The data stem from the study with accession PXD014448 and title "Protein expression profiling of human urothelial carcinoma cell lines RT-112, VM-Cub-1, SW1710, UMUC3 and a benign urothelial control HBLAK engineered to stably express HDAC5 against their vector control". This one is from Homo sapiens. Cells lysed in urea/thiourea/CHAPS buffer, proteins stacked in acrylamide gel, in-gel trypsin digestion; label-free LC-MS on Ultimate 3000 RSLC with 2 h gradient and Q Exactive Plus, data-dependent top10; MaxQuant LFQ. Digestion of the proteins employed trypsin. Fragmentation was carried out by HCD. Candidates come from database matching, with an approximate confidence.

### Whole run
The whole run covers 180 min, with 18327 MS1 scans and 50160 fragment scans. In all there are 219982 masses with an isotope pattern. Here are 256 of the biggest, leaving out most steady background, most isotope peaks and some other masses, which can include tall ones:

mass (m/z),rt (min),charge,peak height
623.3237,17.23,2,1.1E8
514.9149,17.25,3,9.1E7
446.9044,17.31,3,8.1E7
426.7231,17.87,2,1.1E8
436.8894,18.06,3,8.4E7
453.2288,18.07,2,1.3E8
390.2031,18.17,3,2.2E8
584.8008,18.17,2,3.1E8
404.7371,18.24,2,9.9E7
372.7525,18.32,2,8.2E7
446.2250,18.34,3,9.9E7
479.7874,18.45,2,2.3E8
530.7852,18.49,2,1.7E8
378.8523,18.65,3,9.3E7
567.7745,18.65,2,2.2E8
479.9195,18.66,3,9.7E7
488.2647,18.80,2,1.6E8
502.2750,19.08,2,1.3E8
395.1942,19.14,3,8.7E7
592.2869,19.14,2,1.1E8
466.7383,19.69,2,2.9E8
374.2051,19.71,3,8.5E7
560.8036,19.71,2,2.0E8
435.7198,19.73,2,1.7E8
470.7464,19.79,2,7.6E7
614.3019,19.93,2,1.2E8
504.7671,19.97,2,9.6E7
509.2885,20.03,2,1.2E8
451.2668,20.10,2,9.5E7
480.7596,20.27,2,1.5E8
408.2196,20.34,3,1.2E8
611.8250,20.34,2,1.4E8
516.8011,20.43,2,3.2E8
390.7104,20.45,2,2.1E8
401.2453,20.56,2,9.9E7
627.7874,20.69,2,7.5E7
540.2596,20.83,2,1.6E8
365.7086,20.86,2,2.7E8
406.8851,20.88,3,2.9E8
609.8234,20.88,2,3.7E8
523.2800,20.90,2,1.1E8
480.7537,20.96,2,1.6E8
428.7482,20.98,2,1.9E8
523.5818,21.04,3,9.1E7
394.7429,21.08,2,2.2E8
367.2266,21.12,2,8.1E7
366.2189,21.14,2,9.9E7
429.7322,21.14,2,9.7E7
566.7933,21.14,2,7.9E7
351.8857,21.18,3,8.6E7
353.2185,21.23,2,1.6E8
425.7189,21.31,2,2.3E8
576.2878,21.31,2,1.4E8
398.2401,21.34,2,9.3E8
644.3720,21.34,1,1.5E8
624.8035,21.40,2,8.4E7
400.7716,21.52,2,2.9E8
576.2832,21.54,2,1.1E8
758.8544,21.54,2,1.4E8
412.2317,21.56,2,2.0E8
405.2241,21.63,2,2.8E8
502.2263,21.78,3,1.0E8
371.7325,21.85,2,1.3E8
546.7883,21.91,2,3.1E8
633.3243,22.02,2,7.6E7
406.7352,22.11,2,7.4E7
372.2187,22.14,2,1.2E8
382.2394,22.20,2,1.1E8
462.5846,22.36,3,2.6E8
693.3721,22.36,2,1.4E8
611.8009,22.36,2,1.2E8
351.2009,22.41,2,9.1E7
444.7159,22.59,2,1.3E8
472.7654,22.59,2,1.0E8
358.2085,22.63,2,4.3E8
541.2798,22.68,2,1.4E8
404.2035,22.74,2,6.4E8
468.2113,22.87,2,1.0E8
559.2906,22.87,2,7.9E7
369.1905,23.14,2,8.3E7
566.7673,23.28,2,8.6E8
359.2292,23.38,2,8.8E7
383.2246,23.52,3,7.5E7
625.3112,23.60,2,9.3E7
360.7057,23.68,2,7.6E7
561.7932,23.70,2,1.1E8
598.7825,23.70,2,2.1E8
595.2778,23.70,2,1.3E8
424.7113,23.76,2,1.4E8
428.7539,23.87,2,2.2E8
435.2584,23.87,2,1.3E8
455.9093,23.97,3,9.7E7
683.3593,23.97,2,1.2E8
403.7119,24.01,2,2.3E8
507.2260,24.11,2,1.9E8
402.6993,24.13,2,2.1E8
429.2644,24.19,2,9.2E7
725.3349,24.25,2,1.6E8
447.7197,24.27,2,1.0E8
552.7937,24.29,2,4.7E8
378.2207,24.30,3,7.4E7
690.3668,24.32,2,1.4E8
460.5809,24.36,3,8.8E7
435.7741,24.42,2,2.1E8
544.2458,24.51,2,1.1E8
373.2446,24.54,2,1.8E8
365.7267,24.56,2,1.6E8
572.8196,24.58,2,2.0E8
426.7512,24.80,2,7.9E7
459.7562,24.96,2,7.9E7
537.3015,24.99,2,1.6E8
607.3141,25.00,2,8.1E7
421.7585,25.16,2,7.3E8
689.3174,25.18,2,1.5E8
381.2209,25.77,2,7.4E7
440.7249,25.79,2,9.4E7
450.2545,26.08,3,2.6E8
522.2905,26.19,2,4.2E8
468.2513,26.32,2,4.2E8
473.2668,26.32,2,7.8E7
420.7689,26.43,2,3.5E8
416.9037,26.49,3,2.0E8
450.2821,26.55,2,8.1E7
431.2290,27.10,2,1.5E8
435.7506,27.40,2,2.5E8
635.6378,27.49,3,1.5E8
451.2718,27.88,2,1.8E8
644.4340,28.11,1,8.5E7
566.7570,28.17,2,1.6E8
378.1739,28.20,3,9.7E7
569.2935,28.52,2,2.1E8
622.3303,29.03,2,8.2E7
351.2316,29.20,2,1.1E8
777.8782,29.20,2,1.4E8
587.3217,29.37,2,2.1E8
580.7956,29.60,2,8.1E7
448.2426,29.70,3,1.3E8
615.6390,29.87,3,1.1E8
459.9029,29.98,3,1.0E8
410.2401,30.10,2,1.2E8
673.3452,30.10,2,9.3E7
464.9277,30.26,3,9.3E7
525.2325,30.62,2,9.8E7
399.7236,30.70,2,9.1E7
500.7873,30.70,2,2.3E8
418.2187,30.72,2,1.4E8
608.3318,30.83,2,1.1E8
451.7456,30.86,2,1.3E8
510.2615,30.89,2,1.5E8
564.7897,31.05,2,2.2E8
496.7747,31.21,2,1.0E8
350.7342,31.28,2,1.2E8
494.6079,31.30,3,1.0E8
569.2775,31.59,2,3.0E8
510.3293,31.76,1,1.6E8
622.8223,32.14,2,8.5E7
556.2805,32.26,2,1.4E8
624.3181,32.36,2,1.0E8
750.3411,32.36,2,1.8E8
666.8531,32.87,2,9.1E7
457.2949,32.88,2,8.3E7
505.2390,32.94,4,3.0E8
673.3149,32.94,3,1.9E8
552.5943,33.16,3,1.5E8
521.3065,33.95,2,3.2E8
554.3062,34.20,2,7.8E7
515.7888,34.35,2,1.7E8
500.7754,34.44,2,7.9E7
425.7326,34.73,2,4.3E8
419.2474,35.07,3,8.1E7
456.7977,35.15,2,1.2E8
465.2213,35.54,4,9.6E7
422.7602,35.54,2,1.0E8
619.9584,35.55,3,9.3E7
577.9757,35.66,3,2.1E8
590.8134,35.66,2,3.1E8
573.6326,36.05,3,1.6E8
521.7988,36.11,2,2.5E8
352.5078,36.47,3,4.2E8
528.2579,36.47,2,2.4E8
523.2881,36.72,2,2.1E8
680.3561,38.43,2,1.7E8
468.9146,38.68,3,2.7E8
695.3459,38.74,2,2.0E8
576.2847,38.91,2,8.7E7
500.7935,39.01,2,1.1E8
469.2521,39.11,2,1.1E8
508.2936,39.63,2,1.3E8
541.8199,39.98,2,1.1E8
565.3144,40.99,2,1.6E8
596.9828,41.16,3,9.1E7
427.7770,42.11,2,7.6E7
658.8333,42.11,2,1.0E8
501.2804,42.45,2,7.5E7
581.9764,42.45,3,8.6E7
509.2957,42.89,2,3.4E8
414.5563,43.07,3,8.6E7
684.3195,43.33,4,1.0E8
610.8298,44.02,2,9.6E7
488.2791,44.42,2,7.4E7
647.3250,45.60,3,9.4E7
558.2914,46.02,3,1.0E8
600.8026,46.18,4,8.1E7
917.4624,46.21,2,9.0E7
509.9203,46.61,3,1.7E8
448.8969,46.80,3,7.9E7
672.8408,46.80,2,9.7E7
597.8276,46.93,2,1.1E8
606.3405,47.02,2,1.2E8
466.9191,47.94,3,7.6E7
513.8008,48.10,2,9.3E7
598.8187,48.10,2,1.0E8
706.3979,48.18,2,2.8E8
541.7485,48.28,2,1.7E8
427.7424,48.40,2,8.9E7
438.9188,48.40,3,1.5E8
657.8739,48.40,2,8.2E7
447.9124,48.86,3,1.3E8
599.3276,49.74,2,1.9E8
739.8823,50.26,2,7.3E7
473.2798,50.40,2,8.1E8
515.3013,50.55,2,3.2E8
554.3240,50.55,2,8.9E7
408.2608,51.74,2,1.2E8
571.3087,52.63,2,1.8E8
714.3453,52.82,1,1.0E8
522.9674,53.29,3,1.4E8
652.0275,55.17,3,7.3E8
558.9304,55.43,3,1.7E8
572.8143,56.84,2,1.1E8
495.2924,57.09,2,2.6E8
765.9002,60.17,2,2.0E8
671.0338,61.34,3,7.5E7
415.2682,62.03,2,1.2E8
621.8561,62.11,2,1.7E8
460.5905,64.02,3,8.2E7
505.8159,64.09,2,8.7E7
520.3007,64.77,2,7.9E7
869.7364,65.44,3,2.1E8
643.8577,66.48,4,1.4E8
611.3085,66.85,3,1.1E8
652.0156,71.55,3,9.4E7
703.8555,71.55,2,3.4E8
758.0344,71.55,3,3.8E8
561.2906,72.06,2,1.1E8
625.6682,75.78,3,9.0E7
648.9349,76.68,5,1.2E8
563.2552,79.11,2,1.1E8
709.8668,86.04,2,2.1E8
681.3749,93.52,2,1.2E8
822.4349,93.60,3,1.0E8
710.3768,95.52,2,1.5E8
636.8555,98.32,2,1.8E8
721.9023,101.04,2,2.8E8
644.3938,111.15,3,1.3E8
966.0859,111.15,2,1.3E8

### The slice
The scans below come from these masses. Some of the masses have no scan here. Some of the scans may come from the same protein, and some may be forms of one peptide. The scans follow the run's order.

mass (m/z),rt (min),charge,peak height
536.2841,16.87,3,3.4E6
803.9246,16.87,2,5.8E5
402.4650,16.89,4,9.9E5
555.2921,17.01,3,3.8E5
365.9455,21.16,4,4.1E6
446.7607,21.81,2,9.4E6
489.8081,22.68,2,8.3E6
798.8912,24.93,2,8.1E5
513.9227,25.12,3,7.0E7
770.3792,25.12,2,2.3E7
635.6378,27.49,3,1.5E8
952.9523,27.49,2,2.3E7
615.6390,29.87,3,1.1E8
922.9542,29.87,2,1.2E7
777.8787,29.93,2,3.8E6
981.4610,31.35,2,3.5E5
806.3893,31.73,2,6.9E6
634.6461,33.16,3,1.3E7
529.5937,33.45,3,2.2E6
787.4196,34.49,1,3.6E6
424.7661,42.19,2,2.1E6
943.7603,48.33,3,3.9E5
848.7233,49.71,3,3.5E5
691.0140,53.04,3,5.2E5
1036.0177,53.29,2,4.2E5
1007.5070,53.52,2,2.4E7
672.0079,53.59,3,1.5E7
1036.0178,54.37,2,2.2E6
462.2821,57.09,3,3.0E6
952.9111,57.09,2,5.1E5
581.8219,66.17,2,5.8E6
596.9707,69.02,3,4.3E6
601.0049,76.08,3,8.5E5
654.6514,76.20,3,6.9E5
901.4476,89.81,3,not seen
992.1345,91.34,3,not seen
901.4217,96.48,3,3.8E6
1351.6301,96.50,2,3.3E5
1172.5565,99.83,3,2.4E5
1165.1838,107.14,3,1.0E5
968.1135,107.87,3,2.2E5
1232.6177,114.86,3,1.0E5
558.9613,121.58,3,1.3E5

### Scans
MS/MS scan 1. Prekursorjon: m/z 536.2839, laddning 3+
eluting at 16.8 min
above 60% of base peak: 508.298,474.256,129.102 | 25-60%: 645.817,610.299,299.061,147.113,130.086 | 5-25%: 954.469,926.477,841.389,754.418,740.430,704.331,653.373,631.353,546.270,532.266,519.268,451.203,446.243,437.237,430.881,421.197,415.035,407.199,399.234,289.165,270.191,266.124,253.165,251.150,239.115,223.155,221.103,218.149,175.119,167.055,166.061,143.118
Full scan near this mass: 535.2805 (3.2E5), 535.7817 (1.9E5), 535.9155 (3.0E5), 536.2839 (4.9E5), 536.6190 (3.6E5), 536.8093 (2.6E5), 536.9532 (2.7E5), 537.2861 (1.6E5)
Possible identities:
- RGSNTTSHLHQAVAK | 99%
Fragment annotation: y1-H2O at 129.102; y1-NH3 at 130.086; y1 at 147.113; y2 at 218.149; b8++ at 421.197; b10++ at 546.270; b11++ at 610.299; b12++ at 645.817; y6 at 653.373; b7 at 704.331; b8 at 841.389; a9 at 926.477; b9 at 954.469

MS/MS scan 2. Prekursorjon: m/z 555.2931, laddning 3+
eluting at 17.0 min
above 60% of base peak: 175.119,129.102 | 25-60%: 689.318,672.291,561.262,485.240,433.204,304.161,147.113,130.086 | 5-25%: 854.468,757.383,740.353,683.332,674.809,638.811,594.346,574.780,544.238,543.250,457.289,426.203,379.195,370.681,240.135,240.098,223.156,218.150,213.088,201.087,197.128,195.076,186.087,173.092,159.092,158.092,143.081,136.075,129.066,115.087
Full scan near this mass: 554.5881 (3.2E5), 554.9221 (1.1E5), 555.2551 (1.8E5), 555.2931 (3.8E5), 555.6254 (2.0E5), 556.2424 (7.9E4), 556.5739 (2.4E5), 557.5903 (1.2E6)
Possible identities:
- RGSNTTSH(cam)LHQAVAK | 10%
- RGSNTTSHLH(cam)QAVAK | 10%
- (cam)-RGSNTTSHLHQAVAK | 5%
Fragment annotation for the leading candidate: y1-H2O at 129.102; y1-NH3 at 130.086; y1 at 147.113; y2 at 218.150; b10++ at 574.780; b11++ at 638.811

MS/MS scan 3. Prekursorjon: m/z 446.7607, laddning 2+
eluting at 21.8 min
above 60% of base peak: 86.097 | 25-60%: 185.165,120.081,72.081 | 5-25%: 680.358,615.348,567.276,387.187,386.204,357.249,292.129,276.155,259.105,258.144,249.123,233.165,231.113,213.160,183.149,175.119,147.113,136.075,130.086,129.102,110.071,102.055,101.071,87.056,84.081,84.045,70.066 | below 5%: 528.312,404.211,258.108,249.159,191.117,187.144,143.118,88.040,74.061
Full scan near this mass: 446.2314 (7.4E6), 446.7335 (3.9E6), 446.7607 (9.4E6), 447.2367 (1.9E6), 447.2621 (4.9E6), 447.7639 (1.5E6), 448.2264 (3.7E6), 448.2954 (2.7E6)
Possible identities:
- VIIYQEK | 99%
Fragment annotation: immonium V at 72.081; immonium E-H2O at 84.045; immonium K-NH3 at 84.081; immonium L/I at 86.097; immonium Q at 101.071; immonium E at 102.055; y1-H2O at 129.102; y1-NH3 at 130.086; immonium Y at 136.075; y1 at 147.113; a2 at 185.165; b2 at 213.160; QE internal at 258.108; y2-H2O at 258.144; y2 at 276.155; YQ internal at 292.129; y3-H2O at 386.204; y3-NH3 at 387.187; y3 at 404.211; y4 at 567.276; y5 at 680.358

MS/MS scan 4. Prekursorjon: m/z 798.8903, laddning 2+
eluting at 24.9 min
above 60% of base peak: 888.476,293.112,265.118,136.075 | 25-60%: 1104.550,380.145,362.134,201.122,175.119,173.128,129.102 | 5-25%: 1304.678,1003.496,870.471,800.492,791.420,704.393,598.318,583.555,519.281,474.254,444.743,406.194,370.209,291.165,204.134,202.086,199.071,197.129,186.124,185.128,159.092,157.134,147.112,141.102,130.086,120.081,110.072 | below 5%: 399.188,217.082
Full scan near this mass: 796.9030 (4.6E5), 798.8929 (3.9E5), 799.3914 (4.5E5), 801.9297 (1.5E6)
Possible identities:
- YESLTDPSK(cam)LDSGK | 75%
Fragment annotation: y1-H2O at 129.102; y1-NH3 at 130.086; immonium Y at 136.075; y1 at 147.112; SL-CO internal at 173.128; y2-H2O at 186.124; ES-H2O internal at 199.071; SL internal at 201.122; y2 at 204.134; ES internal at 217.082; a2 at 265.118; y3 at 291.165; b2 at 293.112; b3-H2O at 362.134; PSK(cam) internal at 370.209; b3 at 380.145; y4 at 406.194; y8++ at 444.743; y5 at 519.281; PSK(cam)LD internal at 598.318; y6 at 704.393; y7 at 791.420; y8-H2O at 870.471; y8 at 888.476; y9 at 1003.496; y10 at 1104.550; y12 at 1304.678

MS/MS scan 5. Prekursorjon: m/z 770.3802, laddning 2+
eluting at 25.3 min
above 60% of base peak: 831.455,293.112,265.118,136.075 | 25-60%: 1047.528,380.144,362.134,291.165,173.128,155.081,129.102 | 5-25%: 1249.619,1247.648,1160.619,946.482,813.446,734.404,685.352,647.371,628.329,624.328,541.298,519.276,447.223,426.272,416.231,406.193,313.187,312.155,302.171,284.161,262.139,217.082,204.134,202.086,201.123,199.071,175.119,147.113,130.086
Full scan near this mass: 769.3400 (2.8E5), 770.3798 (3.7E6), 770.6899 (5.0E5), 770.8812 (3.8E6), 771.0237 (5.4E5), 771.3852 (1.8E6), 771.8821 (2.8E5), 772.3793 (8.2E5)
Possible identities:
- YESLTDPSKLDSGK | 99%
Fragment annotation: y1-H2O at 129.102; y1-NH3 at 130.086; immonium Y at 136.075; y1 at 147.113; SL-CO internal at 173.128; ES-H2O internal at 199.071; SL internal at 201.123; y2 at 204.134; ES internal at 217.082; a2 at 265.118; SLT-H2O internal at 284.161; y3 at 291.165; b2 at 293.112; SLT internal at 302.171; PSK internal at 313.187; b3-H2O at 362.134; b3 at 380.144; y4 at 406.193; y8++ at 416.231; PSKL internal at 426.272; y5 at 519.276; PSKLD internal at 541.298; y12++ at 624.328; PSKLDS internal at 628.329; y6 at 647.371; y7 at 734.404; y8-H2O at 813.446; y8 at 831.455; y9 at 946.482; y10 at 1047.528; y11 at 1160.619; y12 at 1247.648

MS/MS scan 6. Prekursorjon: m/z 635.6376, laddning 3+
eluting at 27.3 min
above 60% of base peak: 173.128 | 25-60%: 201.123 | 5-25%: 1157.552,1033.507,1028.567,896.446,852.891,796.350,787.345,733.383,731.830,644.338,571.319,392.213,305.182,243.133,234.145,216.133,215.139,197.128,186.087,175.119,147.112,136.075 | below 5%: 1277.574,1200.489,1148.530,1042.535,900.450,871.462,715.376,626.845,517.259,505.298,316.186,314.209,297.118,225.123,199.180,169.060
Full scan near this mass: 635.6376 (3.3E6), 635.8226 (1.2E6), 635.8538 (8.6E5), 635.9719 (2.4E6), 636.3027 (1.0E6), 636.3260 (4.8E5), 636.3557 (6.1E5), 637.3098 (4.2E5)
Possible identities:
- SLLEGQEDHYNNLSASK | 99%
Fragment annotation: immonium Y at 136.075; y1 at 147.112; a2 at 173.128; GQ internal at 186.087; b2 at 201.123; LE-CO internal at 215.139; y2-H2O at 216.133; LE-H2O internal at 225.123; y2 at 234.145; LE internal at 243.133; y3 at 305.182; b3 at 314.209; y4 at 392.213; y5 at 505.298; y9++ at 517.259; y7-H2O at 715.376; y13++ at 731.830; y7 at 733.383; y14-H2O++ at 787.345; y14++ at 796.350; y15++ at 852.891; y8 at 896.446; y9 at 1033.507; y10 at 1148.530; y11 at 1277.574

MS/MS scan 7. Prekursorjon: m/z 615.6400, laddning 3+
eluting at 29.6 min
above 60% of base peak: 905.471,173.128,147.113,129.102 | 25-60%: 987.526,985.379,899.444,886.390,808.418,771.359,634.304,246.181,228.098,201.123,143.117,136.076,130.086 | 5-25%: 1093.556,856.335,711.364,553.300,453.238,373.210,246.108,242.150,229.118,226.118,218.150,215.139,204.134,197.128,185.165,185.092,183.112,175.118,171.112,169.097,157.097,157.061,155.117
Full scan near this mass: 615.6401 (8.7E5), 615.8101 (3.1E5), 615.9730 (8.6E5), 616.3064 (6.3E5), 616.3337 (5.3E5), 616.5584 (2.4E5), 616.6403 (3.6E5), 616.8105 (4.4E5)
Possible identities:
- LSLEGDHSTPPSAYGSVK | 90%
Fragment annotation: y1-H2O at 129.102; y1-NH3 at 130.086; immonium Y at 136.076; y1 at 147.113; PS-CO internal at 157.097; a2 at 173.128; b2-H2O at 183.112; PS internal at 185.092; b2 at 201.123; y2 at 246.181; y4-NH3 at 373.210; y9++ at 453.238; y5 at 553.300; y7 at 711.364; y8 at 808.418; y9 at 905.471; y11 at 1093.556

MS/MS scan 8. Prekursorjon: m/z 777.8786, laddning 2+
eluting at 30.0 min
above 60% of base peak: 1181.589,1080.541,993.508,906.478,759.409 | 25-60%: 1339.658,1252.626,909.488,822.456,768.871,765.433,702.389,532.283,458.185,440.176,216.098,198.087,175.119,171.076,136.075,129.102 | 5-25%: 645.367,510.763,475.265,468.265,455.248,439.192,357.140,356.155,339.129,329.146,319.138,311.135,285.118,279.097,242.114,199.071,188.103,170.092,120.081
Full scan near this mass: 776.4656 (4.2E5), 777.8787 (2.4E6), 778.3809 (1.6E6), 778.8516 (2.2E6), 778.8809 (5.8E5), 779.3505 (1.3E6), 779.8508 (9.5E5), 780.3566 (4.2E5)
Possible identities:
- QSSATSSFGGLGGGSVR | 99%
Fragment annotation: immonium F at 120.081; y1 at 175.119; a2 at 188.103; b2-H2O at 198.087; b2-NH3 at 199.071; b2 at 216.098; b3-H2O at 285.118; b4-H2O at 356.155; b4-NH3 at 357.140; b5-NH3 at 458.185; y5 at 475.265; y6 at 532.283; y7 at 645.367; y8 at 702.389; y9 at 759.409; prec-H2O++ at 768.871; y10 at 906.478; y11 at 993.508; y12 at 1080.541; y13 at 1181.589; y14 at 1252.626; y15 at 1339.658

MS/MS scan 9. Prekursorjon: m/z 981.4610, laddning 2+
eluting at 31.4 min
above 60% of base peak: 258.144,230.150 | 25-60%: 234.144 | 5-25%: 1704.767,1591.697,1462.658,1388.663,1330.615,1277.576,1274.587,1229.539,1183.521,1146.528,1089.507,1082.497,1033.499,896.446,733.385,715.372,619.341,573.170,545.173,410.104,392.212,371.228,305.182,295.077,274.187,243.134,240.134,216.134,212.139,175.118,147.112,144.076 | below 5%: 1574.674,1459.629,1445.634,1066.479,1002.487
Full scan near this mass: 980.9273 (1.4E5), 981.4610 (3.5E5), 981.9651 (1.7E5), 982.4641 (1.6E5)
Against scan 6, this peptide measures about 57.02 Da heavier. Recurring here: scan 6's y1, y2, y3, y4, y7, y8, y9 and y11. Moved by the same mass: that scan's b2 to 258.144, b3 to 371.228.
Possible identities:
- (cam)-SLLEGQEDHYNNLSASK | 75%
Fragment annotation: y1 at 147.112; y2-H2O at 216.134; a2 at 230.150; y2 at 234.144; b2-H2O at 240.134; LE internal at 243.134; b2 at 258.144; y3 at 305.182; b3 at 371.228; y4 at 392.212; y6 at 619.341; y7-H2O at 715.372; y7 at 733.385; y8 at 896.446; y9 at 1033.499; b9 at 1066.479; b10 at 1229.539; y11 at 1277.576; y13-NH3 at 1445.634; y13 at 1462.658; y14-NH3 at 1574.674; y14 at 1591.697; y15 at 1704.767

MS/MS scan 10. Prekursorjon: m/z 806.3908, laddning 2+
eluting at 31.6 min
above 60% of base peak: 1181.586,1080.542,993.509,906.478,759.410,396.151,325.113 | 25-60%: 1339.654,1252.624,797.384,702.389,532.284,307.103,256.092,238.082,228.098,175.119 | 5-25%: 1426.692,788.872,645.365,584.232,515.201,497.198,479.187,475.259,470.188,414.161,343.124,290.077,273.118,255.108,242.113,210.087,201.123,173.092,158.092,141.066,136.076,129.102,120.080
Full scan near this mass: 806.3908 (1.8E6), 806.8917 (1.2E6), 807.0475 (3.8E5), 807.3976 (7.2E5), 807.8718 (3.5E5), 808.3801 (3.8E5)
Possible identities:
- (cam)-QSSATSSFGGLGGGSVR | 30%
Fragment annotation: immonium F at 120.080; a1 at 158.092; AT internal at 173.092; y1 at 175.119; b2-H2O at 255.108; b2-NH3 at 256.092; b2 at 273.118; b3-NH3 at 343.124; b4-NH3 at 414.161; y5 at 475.259; y6 at 532.284; y7 at 645.365; y8 at 702.389; y9 at 759.410; prec-H2O++ at 797.384; y10 at 906.478; y11 at 993.509; y12 at 1080.542; y13 at 1181.586; y14 at 1252.624; y15 at 1339.654; y16 at 1426.692

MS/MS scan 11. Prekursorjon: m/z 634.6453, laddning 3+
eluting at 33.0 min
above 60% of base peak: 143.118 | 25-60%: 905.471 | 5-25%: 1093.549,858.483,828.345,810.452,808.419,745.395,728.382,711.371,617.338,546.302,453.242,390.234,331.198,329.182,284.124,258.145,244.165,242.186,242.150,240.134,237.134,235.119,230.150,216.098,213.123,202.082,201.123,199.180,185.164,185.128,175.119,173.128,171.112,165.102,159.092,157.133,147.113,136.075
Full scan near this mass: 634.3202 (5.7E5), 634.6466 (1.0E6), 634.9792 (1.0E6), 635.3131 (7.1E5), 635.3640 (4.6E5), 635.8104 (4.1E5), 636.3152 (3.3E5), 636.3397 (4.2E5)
Possible identities:
- (cam)-LSLEGDHSTPPSAYGSVK | 40%
Fragment annotation: immonium Y at 136.075; a1 at 143.118; y1 at 147.113; b1 at 171.112; SL-CO internal at 173.128; SL internal at 201.123; a2 at 230.150; b2-H2O at 240.134; b2 at 258.145; y4 at 390.234; y9++ at 453.242; y7 at 711.371; y8 at 808.419; y9 at 905.471; y11 at 1093.549

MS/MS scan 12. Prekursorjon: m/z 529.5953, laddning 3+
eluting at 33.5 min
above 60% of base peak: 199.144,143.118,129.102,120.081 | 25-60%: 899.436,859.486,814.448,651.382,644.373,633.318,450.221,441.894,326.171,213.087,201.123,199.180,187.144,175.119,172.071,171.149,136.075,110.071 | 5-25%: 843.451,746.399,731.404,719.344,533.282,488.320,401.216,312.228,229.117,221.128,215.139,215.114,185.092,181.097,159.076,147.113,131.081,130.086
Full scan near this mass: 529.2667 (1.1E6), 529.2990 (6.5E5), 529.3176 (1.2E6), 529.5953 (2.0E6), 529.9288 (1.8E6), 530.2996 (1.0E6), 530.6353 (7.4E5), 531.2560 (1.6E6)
Possible identities:
- GLGFVLGAYEC(cam)IC(cam)K | 40%
Fragment annotation: immonium F at 120.081; y1-H2O at 129.102; y1-NH3 at 130.086; immonium Y at 136.075; a2 at 143.118; y1 at 147.113; b7 at 644.373
Likely co-fragmented peptide: VVLIGESGVGK [z=2] - b2 at 199.144; b3 at 312.228; y7 at 633.318; y8 at 746.399; y9 at 859.486

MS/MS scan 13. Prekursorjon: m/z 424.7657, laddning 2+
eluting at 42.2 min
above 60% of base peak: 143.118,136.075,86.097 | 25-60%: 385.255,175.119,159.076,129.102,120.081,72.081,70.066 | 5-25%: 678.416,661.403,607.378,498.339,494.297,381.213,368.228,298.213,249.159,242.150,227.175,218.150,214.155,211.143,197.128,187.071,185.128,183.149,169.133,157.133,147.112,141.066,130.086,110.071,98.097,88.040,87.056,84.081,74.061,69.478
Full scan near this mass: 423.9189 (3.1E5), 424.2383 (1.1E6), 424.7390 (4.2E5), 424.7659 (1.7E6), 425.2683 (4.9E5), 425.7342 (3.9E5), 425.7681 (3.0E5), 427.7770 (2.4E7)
Possible identities:
- (cam)-LAILYAK | 70%
Fragment annotation: immonium K-NH3 at 84.081; immonium L/I at 86.097; y1-H2O at 129.102; y1-NH3 at 130.086; immonium Y at 136.075; a1 at 143.118; y1 at 147.112; AI-CO internal at 157.133; AI internal at 185.128; a2 at 214.155; y2 at 218.150; IL internal at 227.175; b2 at 242.150; AIL internal at 298.213; y3 at 381.213; y4 at 494.297; y5 at 607.378; y6 at 678.416

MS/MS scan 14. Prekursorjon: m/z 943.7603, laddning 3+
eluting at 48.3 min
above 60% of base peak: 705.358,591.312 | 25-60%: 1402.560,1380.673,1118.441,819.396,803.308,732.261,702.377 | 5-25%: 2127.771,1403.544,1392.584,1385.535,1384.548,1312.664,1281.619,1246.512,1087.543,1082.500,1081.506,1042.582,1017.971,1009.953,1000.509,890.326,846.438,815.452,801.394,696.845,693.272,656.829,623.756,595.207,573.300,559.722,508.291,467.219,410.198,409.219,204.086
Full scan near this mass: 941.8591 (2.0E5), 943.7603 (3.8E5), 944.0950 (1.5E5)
Possible identities:
- C(pyrocam)WGAHHASLDQSSPPQSGPPGTPPSYK | 35%
Fragment annotation: HASL internal at 409.219; b10++ at 559.722; y5-H2O at 573.300; y5 at 591.312; b5 at 595.207; b11++ at 623.756; y13++ at 656.829; y14-NH3++ at 696.845; y14++ at 705.358; b6 at 732.261; b7 at 803.308; y8 at 846.438; b8 at 890.326; y10 at 1000.509; y11 at 1087.543; b10 at 1118.441; b11 at 1246.512; y13 at 1312.664; b13-H2O at 1402.560; b13-NH3 at 1403.544

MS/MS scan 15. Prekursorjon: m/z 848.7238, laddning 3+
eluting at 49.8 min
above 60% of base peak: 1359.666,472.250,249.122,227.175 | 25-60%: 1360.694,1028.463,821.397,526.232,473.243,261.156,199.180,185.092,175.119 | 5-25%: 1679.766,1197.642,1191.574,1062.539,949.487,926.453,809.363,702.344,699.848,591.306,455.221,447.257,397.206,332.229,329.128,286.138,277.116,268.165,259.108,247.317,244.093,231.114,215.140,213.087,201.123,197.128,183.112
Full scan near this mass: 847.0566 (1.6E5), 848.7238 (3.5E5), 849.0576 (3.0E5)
Possible identities:
- EFTTTVVSC(cam)C(cam)PAELQTEGSN(deam)GKK | 90%
Fragment annotation: a2 at 249.122; b2-H2O at 259.108; b2 at 277.116; C(cam)PA internal at 329.128; y3 at 332.229; y4 at 447.257; y6 at 591.306; y7-H2O at 702.344; y8 at 821.397; y10 at 1062.539; y11 at 1191.574; y13 at 1359.666

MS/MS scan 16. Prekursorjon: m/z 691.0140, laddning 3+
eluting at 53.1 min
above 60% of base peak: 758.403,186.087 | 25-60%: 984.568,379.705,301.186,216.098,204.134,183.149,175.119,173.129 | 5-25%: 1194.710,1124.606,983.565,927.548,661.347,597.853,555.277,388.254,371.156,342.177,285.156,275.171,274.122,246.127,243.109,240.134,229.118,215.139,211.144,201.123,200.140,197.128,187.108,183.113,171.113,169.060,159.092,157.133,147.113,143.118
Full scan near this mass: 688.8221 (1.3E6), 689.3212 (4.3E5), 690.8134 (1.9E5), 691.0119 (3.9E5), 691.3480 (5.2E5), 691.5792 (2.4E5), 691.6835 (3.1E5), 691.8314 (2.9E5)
Possible identities: unidentified

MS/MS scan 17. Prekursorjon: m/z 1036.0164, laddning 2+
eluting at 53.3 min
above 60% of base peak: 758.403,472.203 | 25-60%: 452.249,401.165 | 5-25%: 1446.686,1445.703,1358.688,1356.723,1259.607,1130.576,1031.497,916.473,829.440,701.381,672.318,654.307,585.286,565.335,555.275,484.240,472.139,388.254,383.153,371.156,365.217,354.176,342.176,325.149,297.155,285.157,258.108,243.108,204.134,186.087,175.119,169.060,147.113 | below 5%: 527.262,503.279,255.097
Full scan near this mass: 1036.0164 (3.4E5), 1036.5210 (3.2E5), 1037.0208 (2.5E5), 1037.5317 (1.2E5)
Possible identities:
- GQVGGQVSVEVDSAPGTDLAK(cam) | 60%
- GQVGGQVSVEVDSAPGTD(cam)LAK | 5%
Fragment annotation for the leading candidate: b2-NH3 at 169.060; b2 at 186.087; y1 at 204.134; GGQ internal at 243.108; b3 at 285.157; b4-NH3 at 325.149; b4 at 342.176; DSAP internal at 371.156; y3 at 388.254; PGTDL internal at 484.240; y4 at 503.279; b6 at 527.262; PGTDLA internal at 555.275; y7 at 758.403; y8 at 829.440; y9 at 916.473; y10 at 1031.497; y11 at 1130.576; y12 at 1259.607; y13 at 1358.688; y14 at 1445.703

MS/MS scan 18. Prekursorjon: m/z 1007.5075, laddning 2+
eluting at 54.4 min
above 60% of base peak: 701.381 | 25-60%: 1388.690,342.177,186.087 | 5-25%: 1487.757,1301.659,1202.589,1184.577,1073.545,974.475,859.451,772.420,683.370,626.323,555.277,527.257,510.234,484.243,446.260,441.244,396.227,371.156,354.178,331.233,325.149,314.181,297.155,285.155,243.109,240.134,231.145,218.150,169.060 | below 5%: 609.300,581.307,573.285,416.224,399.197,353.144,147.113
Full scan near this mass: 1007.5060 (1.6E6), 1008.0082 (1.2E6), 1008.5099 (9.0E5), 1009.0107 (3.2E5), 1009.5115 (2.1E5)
Possible identities:
- GQVGGQVSVEVDSAPGTDLAK | 99%
Fragment annotation: y1 at 147.113; b2-NH3 at 169.060; b2 at 186.087; y2 at 218.150; GGQ internal at 243.109; b3 at 285.155; a4 at 314.181; b4-NH3 at 325.149; y3 at 331.233; b4 at 342.177; DSAP internal at 371.156; b5 at 399.197; y4 at 446.260; PGTDL internal at 484.243; b6-NH3 at 510.234; b6 at 527.257; PGTDLA internal at 555.277; b7-NH3 at 609.300; b7 at 626.323; y7-H2O at 683.370; y7 at 701.381; y8 at 772.420; y9 at 859.451; y10 at 974.475; y11 at 1073.545; y12-H2O at 1184.577; y12 at 1202.589; y13 at 1301.659; y14 at 1388.690; y15 at 1487.757

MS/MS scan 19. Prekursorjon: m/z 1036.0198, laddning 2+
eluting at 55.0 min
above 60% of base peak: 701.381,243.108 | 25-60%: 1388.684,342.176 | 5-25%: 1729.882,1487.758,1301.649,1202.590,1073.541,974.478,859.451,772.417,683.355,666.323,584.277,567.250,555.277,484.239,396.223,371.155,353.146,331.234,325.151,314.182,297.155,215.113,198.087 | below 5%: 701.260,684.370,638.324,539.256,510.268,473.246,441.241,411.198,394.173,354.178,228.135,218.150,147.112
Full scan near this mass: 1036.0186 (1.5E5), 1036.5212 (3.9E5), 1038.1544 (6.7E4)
Compared with scan 18, this peptide measures about 57.02 Da heavier. The peaks in common include scan 18's y8, y9, y10, y11, y12, y13, y14 and y15. Shifted by that mass: that scan's b2 to 243.108, b3 to 342.176, b6 to 584.277.
Possible identities:
- (cam)-GQVGGQVSVEVDSAPGTDLAK | 65%
Fragment annotation: y1 at 147.112; a2 at 215.113; y2 at 218.150; QV internal at 228.135; b2 at 243.108; a3 at 314.182; b3-NH3 at 325.151; y3 at 331.234; b3 at 342.176; DSAP internal at 371.155; PGTDL internal at 484.239; PGTDLA internal at 555.277; b6-NH3 at 567.250; b6 at 584.277; b7-NH3 at 666.323; y7 at 701.381; y8 at 772.417; y9 at 859.451; y10 at 974.478; y11 at 1073.541; y12 at 1202.590; y13 at 1301.649; y14 at 1388.684; y15 at 1487.758

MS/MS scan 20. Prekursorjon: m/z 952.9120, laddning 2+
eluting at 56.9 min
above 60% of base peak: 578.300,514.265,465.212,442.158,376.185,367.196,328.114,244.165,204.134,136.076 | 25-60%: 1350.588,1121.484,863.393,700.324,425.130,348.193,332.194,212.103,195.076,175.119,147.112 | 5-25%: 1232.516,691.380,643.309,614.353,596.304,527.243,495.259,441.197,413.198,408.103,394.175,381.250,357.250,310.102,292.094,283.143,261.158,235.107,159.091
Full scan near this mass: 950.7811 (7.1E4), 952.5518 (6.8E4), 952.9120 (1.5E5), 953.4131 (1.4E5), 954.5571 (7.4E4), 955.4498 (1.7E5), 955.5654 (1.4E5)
Possible identities: no peptide assigned

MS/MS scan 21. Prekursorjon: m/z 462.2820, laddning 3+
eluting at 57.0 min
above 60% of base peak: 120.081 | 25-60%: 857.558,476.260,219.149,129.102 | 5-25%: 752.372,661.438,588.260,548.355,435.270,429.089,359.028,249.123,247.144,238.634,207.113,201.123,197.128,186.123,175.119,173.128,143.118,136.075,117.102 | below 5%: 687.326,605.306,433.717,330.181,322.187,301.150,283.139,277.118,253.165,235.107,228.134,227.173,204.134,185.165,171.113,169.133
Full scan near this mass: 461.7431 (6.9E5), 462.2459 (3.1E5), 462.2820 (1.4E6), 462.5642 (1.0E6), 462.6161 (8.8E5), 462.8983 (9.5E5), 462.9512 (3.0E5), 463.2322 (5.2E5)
Possible identities:
- VQDGKPVILLFR | 99%
Fragment annotation: immonium F at 120.081; y1 at 175.119; b2 at 228.134; DGK internal at 301.150; y2 at 322.187; y3 at 435.270; y4 at 548.355; y5 at 661.438; y7 at 857.558

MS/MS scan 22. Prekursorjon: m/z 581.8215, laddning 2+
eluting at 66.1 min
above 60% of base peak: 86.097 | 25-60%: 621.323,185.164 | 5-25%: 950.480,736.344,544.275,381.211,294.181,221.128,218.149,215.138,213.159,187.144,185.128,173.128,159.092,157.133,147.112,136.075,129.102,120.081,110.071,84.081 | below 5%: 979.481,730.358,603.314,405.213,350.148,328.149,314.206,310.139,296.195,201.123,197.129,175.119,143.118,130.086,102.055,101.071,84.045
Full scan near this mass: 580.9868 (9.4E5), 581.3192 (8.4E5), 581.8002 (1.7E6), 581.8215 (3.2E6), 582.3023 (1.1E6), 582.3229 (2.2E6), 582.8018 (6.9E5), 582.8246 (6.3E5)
Possible identities:
- VLTIDPTEFK | 99%
Fragment annotation: immonium E-H2O at 84.045; immonium K-NH3 at 84.081; immonium L/I at 86.097; immonium E at 102.055; immonium F at 120.081; y1-H2O at 129.102; y1-NH3 at 130.086; y1 at 147.112; a2 at 185.164; LT-CO internal at 187.144; LT-H2O internal at 197.129; b2 at 213.159; LT internal at 215.138; y2 at 294.181; b3-H2O at 296.195; PTE-H2O internal at 310.139; b3 at 314.206; PTE internal at 328.149; y3-H2O at 405.213; y5-H2O at 603.314; y5 at 621.323; y6 at 736.344; y8 at 950.480

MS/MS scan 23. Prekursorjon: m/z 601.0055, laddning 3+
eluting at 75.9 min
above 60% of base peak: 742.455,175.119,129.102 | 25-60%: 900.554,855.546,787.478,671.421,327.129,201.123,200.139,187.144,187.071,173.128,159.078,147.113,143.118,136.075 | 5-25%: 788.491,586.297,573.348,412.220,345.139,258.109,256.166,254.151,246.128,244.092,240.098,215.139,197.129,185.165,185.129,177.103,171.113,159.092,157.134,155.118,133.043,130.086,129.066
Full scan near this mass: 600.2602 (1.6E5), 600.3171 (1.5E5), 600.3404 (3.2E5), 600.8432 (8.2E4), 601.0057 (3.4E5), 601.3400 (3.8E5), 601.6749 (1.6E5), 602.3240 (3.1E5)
Possible identities:
- TAGSRWELIQTALLNK | 60%
Fragment annotation: y1-H2O at 129.102; y1-NH3 at 130.086; y1 at 147.113; immonium W at 159.092; y7 at 787.478; y8 at 900.554

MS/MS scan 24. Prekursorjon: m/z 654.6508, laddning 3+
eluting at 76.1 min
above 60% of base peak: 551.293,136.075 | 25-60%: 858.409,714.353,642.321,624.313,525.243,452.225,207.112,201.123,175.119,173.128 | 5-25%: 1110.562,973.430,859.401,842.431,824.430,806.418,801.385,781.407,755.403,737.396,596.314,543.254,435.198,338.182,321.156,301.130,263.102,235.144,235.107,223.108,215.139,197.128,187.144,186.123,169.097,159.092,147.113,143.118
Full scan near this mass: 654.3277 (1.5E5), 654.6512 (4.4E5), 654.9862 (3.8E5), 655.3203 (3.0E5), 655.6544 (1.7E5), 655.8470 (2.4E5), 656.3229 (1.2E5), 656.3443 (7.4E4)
Possible identities:
- ELYHVISFDGSYVNYR | 99%
Fragment annotation: immonium Y at 136.075; IS-CO internal at 173.128; y1 at 175.119; IS internal at 201.123; SF-CO internal at 207.112; a2 at 215.139; SF internal at 235.107; FD internal at 263.102; YH internal at 301.130; y2-NH3 at 321.156; y2 at 338.182; y3-NH3 at 435.198; y3 at 452.225; b4-H2O at 525.243; b4 at 543.254; y4 at 551.293; b5-H2O at 624.313; b5 at 642.321; y5 at 714.353; b6-H2O at 737.396; b6 at 755.403; y6 at 801.385; b7-H2O at 824.430; b7 at 842.431; y7 at 858.409; y8 at 973.430

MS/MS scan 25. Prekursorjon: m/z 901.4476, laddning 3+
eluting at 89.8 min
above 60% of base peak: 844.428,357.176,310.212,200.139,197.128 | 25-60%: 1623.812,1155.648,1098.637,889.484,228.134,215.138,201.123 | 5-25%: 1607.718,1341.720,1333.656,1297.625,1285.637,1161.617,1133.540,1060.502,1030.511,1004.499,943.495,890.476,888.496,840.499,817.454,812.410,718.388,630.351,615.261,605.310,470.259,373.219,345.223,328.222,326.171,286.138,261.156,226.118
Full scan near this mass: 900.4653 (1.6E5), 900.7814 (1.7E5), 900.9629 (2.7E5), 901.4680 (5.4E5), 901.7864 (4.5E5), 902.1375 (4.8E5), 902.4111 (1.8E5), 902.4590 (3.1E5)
Possible identities:
- (cam)-AVELLGDIVQNC(cam)SLEDSQIEKER | 35%
Fragment annotation: a2 at 200.139; b2 at 228.134; LGD internal at 286.138; b3 at 357.176; b4 at 470.259; y8 at 1004.499; y18++ at 1060.502; y9 at 1133.540; y11 at 1333.656; y13 at 1607.718

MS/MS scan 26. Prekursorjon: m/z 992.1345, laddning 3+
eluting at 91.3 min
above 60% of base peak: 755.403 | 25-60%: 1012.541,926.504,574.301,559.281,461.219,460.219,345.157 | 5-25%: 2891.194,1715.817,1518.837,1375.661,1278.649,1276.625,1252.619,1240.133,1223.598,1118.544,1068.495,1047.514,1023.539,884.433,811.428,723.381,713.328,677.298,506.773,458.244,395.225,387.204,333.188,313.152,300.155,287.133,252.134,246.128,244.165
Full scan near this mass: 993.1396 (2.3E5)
Possible identities:
- AIC(cam)IVDVC(cam)HALTTEDGTAYEPVPEGTR | 90%
Fragment annotation: y3 at 333.188; b3 at 345.157; IC(cam)I internal at 387.204; b4 at 458.244; y5 at 559.281; y7 at 755.403; y8 at 884.433; y9 at 1047.514; b9 at 1068.495; y10 at 1118.544; b11 at 1252.619; y12 at 1276.625

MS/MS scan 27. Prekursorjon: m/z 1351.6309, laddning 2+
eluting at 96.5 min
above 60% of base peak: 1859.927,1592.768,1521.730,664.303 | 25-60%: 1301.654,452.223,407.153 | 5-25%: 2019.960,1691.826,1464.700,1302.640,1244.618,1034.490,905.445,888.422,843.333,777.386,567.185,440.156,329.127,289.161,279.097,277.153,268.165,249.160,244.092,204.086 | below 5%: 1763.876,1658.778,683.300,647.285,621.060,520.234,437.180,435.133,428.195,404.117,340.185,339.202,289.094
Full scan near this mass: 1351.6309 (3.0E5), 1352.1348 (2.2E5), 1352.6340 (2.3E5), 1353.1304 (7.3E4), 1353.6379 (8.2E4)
Possible identities:
- YIYDQC(cam)PAVAGYGPIEQLPDYNR | 99%
Fragment annotation: DQ internal at 244.092; a2 at 249.160; PAV internal at 268.165; b2 at 277.153; YD internal at 279.097; QC(cam) internal at 289.094; y2 at 289.161; C(cam)PA internal at 329.127; QLP internal at 339.202; PIE internal at 340.185; YDQ internal at 407.153; C(cam)PAV internal at 428.195; y3 at 452.223; YDQC(cam) internal at 567.185; y5-NH3 at 647.285; y5 at 664.303; b5 at 683.300; y6 at 777.386; b6 at 843.333; y7-NH3 at 888.422; y7 at 905.445; y8 at 1034.490; y10 at 1244.618; y11 at 1301.654; y12 at 1464.700; y13 at 1521.730; y14 at 1592.768; y15 at 1691.826; y17 at 1859.927; y18 at 2019.960

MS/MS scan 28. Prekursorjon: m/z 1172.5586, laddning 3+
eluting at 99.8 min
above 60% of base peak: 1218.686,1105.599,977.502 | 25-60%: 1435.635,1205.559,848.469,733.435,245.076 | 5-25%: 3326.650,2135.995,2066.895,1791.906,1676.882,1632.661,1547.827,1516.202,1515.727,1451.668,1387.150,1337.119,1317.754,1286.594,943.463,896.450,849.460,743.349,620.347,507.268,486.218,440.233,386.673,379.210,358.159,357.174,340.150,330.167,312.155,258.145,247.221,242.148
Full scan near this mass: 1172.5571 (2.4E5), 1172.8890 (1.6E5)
Possible identities:
- EDIQKETVYC(cam)LN(deam)DDDETEVLKEDIIQGFR | 60%
- EDIQKETVYC(cam)LNDDDETEVLKEDIIQGFR as its M+1 isotope | 15%
Fragment annotation for the leading candidate: IQ internal at 242.148; b2 at 245.076; KE internal at 258.145; a3 at 330.167; b3-H2O at 340.150; DIQ internal at 357.174; b3 at 358.159; y3 at 379.210; b4 at 486.218; y4 at 507.268; y5 at 620.347; y6 at 733.435; b6 at 743.349; y7 at 848.469; y15++ at 896.450; b8 at 943.463; y8 at 977.502; y9 at 1105.599; y20++ at 1205.559; y10 at 1218.686; y11 at 1317.754; y23++ at 1387.150; y24++ at 1451.668; y25++ at 1515.727; y13 at 1547.827; y14 at 1676.882; y15 at 1791.906

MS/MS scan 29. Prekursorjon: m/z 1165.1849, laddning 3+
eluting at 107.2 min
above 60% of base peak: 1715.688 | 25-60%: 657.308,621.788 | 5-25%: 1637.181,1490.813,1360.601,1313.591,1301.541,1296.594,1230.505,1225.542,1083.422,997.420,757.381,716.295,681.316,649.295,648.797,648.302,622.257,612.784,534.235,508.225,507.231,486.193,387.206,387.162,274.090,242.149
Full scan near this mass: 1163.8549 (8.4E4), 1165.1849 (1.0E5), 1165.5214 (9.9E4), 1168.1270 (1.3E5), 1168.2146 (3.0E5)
Possible identities: not identified

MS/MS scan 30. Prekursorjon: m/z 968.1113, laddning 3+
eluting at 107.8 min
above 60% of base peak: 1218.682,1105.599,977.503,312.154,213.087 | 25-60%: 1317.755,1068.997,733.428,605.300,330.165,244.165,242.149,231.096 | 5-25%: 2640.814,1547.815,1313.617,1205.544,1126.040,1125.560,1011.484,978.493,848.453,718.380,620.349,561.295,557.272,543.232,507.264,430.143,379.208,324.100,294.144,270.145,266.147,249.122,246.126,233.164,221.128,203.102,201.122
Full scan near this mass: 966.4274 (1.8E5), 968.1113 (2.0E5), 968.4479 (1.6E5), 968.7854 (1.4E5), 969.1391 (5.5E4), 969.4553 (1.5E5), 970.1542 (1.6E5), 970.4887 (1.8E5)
Possible identities:
- ETVYC(cam)LN(deam)DDDETEVLKEDIIQGFR | 99%
Fragment annotation: TV internal at 201.122; a2 at 203.102; b2-H2O at 213.087; b2 at 231.096; IQ internal at 242.149; b3-H2O at 312.154; YC(cam) internal at 324.100; b3 at 330.165; y3 at 379.208; y4 at 507.264; y5 at 620.349; y6 at 733.428; y7 at 848.453; y8 at 977.503; y17++ at 1011.484; y18++ at 1068.997; y9 at 1105.599; y20++ at 1205.544; y10 at 1218.682; y11 at 1317.755

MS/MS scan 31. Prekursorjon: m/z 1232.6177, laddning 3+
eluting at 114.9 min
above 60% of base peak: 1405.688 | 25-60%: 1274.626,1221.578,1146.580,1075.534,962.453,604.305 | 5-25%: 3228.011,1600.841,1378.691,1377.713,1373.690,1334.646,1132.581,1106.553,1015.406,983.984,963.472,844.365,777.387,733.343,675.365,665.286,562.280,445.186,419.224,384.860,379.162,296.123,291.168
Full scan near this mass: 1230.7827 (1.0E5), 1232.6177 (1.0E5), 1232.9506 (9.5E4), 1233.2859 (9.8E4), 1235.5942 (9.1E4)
Possible identities:
- RTEGFSVTLDDLAPDTTYLVQVQALTQEGQGAGSK | 90%
Fragment annotation: y3 at 291.168; y5 at 419.224; y7 at 604.305; y8 at 733.343; b7 at 777.387; y9-NH3 at 844.365; y10 at 962.453; y11 at 1075.534; b10 at 1106.553; y12 at 1146.580; b11 at 1221.578; y13 at 1274.626; b12 at 1334.646; y14 at 1373.690; b13 at 1405.688; y16 at 1600.841

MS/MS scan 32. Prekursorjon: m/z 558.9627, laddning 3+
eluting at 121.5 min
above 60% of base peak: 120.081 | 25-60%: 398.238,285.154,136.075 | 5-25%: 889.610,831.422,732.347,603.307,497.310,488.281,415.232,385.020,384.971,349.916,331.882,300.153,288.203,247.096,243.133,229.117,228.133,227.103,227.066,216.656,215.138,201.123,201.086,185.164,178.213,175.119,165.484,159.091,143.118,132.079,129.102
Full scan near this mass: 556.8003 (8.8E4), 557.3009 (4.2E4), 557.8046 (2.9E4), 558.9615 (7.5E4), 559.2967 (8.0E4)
Possible identities:
- (cam)-LNLVEAFVEDAELR | 75%
Fragment annotation: immonium F at 120.081; a1 at 143.118; y1 at 175.119; EA internal at 201.086; VE-CO internal at 201.123; EL-CO internal at 215.138; NL internal at 228.133; VE internal at 229.117; EL internal at 243.133; b2 at 285.154; y2 at 288.203; VEA internal at 300.153; b3 at 398.238; y4 at 488.281; b4 at 497.310; y5 at 603.307; y6 at 732.347; y7 at 831.422

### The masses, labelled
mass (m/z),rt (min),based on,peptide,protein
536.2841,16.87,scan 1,RGSNTTSHLHQAVAK,UQCRC2
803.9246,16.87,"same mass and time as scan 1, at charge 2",RGSNTTSHLHQAVAK,UQCRC2
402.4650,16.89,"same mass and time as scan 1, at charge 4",RGSNTTSHLHQAVAK,UQCRC2
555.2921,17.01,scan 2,RGSNTTSH(cam)LHQAVAK (only a guess),"UQCRC2, if the peptide is right"
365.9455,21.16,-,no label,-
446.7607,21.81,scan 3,VIIYQEK,PUF60
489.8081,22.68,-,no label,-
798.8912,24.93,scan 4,YESLTDPSK(cam)LDSGK (uncertain),"HSP90AB1 (or a close relative), if the peptide is right"
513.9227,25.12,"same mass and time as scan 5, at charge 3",YESLTDPSKLDSGK,HSP90AB1 (or a close relative)
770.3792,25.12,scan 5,YESLTDPSKLDSGK,HSP90AB1 (or a close relative)
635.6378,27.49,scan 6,SLLEGQEDHYNNLSASK,KRT19 (or a close relative)
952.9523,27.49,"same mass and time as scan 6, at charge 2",SLLEGQEDHYNNLSASK,KRT19 (or a close relative)
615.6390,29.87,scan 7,LSLEGDHSTPPSAYGSVK,ANXA2 (or a close relative)
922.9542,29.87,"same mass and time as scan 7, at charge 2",LSLEGDHSTPPSAYGSVK,ANXA2 (or a close relative)
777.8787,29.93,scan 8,QSSATSSFGGLGGGSVR,KRT19 (or a close relative)
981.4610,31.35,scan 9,(cam)-SLLEGQEDHYNNLSASK (uncertain),"KRT19 (or a close relative), if the peptide is right"
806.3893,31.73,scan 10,(cam)-QSSATSSFGGLGGGSVR (only a guess),"KRT19 (or a close relative), if the peptide is right"
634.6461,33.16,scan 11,(cam)-LSLEGDHSTPPSAYGSVK (only a guess),"ANXA2 (or a close relative), if the peptide is right"
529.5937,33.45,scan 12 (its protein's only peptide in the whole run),GLGFVLGAYEC(cam)IC(cam)K (only a guess),"GPR158, if the peptide is right (rests on one peptide)"
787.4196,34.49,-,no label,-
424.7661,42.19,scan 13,(cam)-LAILYAK (uncertain),"ST13P4 (or a close relative), if the peptide is right"
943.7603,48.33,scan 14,C(pyrocam)WGAHHASLDQSSPPQSGPPGTPPSYK (only a guess),"HDAC5, if the peptide is right"
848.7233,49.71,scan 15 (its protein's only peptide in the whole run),EFTTTVVSC(cam)C(cam)PAELQTEGSN(deam)GKK,AARSD1 (rests on one peptide)
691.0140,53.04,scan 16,no label,-
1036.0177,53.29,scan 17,GQVGGQVSVEVDSAPGTDLAK(cam) (uncertain),"KRT19 (or a close relative), if the peptide is right"
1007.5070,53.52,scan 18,GQVGGQVSVEVDSAPGTDLAK,KRT19 (or a close relative)
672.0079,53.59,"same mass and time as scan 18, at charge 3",GQVGGQVSVEVDSAPGTDLAK,KRT19 (or a close relative)
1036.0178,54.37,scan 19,(cam)-GQVGGQVSVEVDSAPGTDLAK (uncertain),"KRT19 (or a close relative), if the peptide is right"
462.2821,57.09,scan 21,VQDGKPVILLFR,AAAS
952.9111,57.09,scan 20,no label,-
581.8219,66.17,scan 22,VLTIDPTEFK,COPA
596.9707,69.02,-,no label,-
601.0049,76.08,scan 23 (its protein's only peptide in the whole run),TAGSRWELIQTALLNK (uncertain),"PARG, if the peptide is right (rests on one peptide)"
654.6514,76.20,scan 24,ELYHVISFDGSYVNYR,POLR2A
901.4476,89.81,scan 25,(cam)-AVELLGDIVQNC(cam)SLEDSQIEKER (only a guess),"UQCRC1, if the peptide is right"
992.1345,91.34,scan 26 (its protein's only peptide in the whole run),AIC(cam)IVDVC(cam)HALTTEDGTAYEPVPEGTR,ADAM8 (rests on one peptide)
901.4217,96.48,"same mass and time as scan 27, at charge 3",YIYDQC(cam)PAVAGYGPIEQLPDYNR,UQCRC1
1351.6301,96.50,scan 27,YIYDQC(cam)PAVAGYGPIEQLPDYNR,UQCRC1
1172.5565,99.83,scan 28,EDIQKETVYC(cam)LN(deam)DDDETEVLKEDIIQGFR (uncertain),"XRCC5, if the peptide is right"
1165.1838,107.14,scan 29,no label,-
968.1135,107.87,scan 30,ETVYC(cam)LN(deam)DDDETEVLKEDIIQGFR,XRCC5
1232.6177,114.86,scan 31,RTEGFSVTLDDLAPDTTYLVQVQALTQEGQGAGSK,EPHA2
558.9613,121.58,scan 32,(cam)-LNLVEAFVEDAELR (uncertain),"MSH2, if the peptide is right"

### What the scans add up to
- Scans 6, 8 and 18: 3 peptides of Keratin, type I cytoskeletal 19 (KRT19, P08727). These scans cover residues 8-24, 227-247 and 382-398 of its 400 residues. Scans 9, 10, 17 and 19 may belong here too.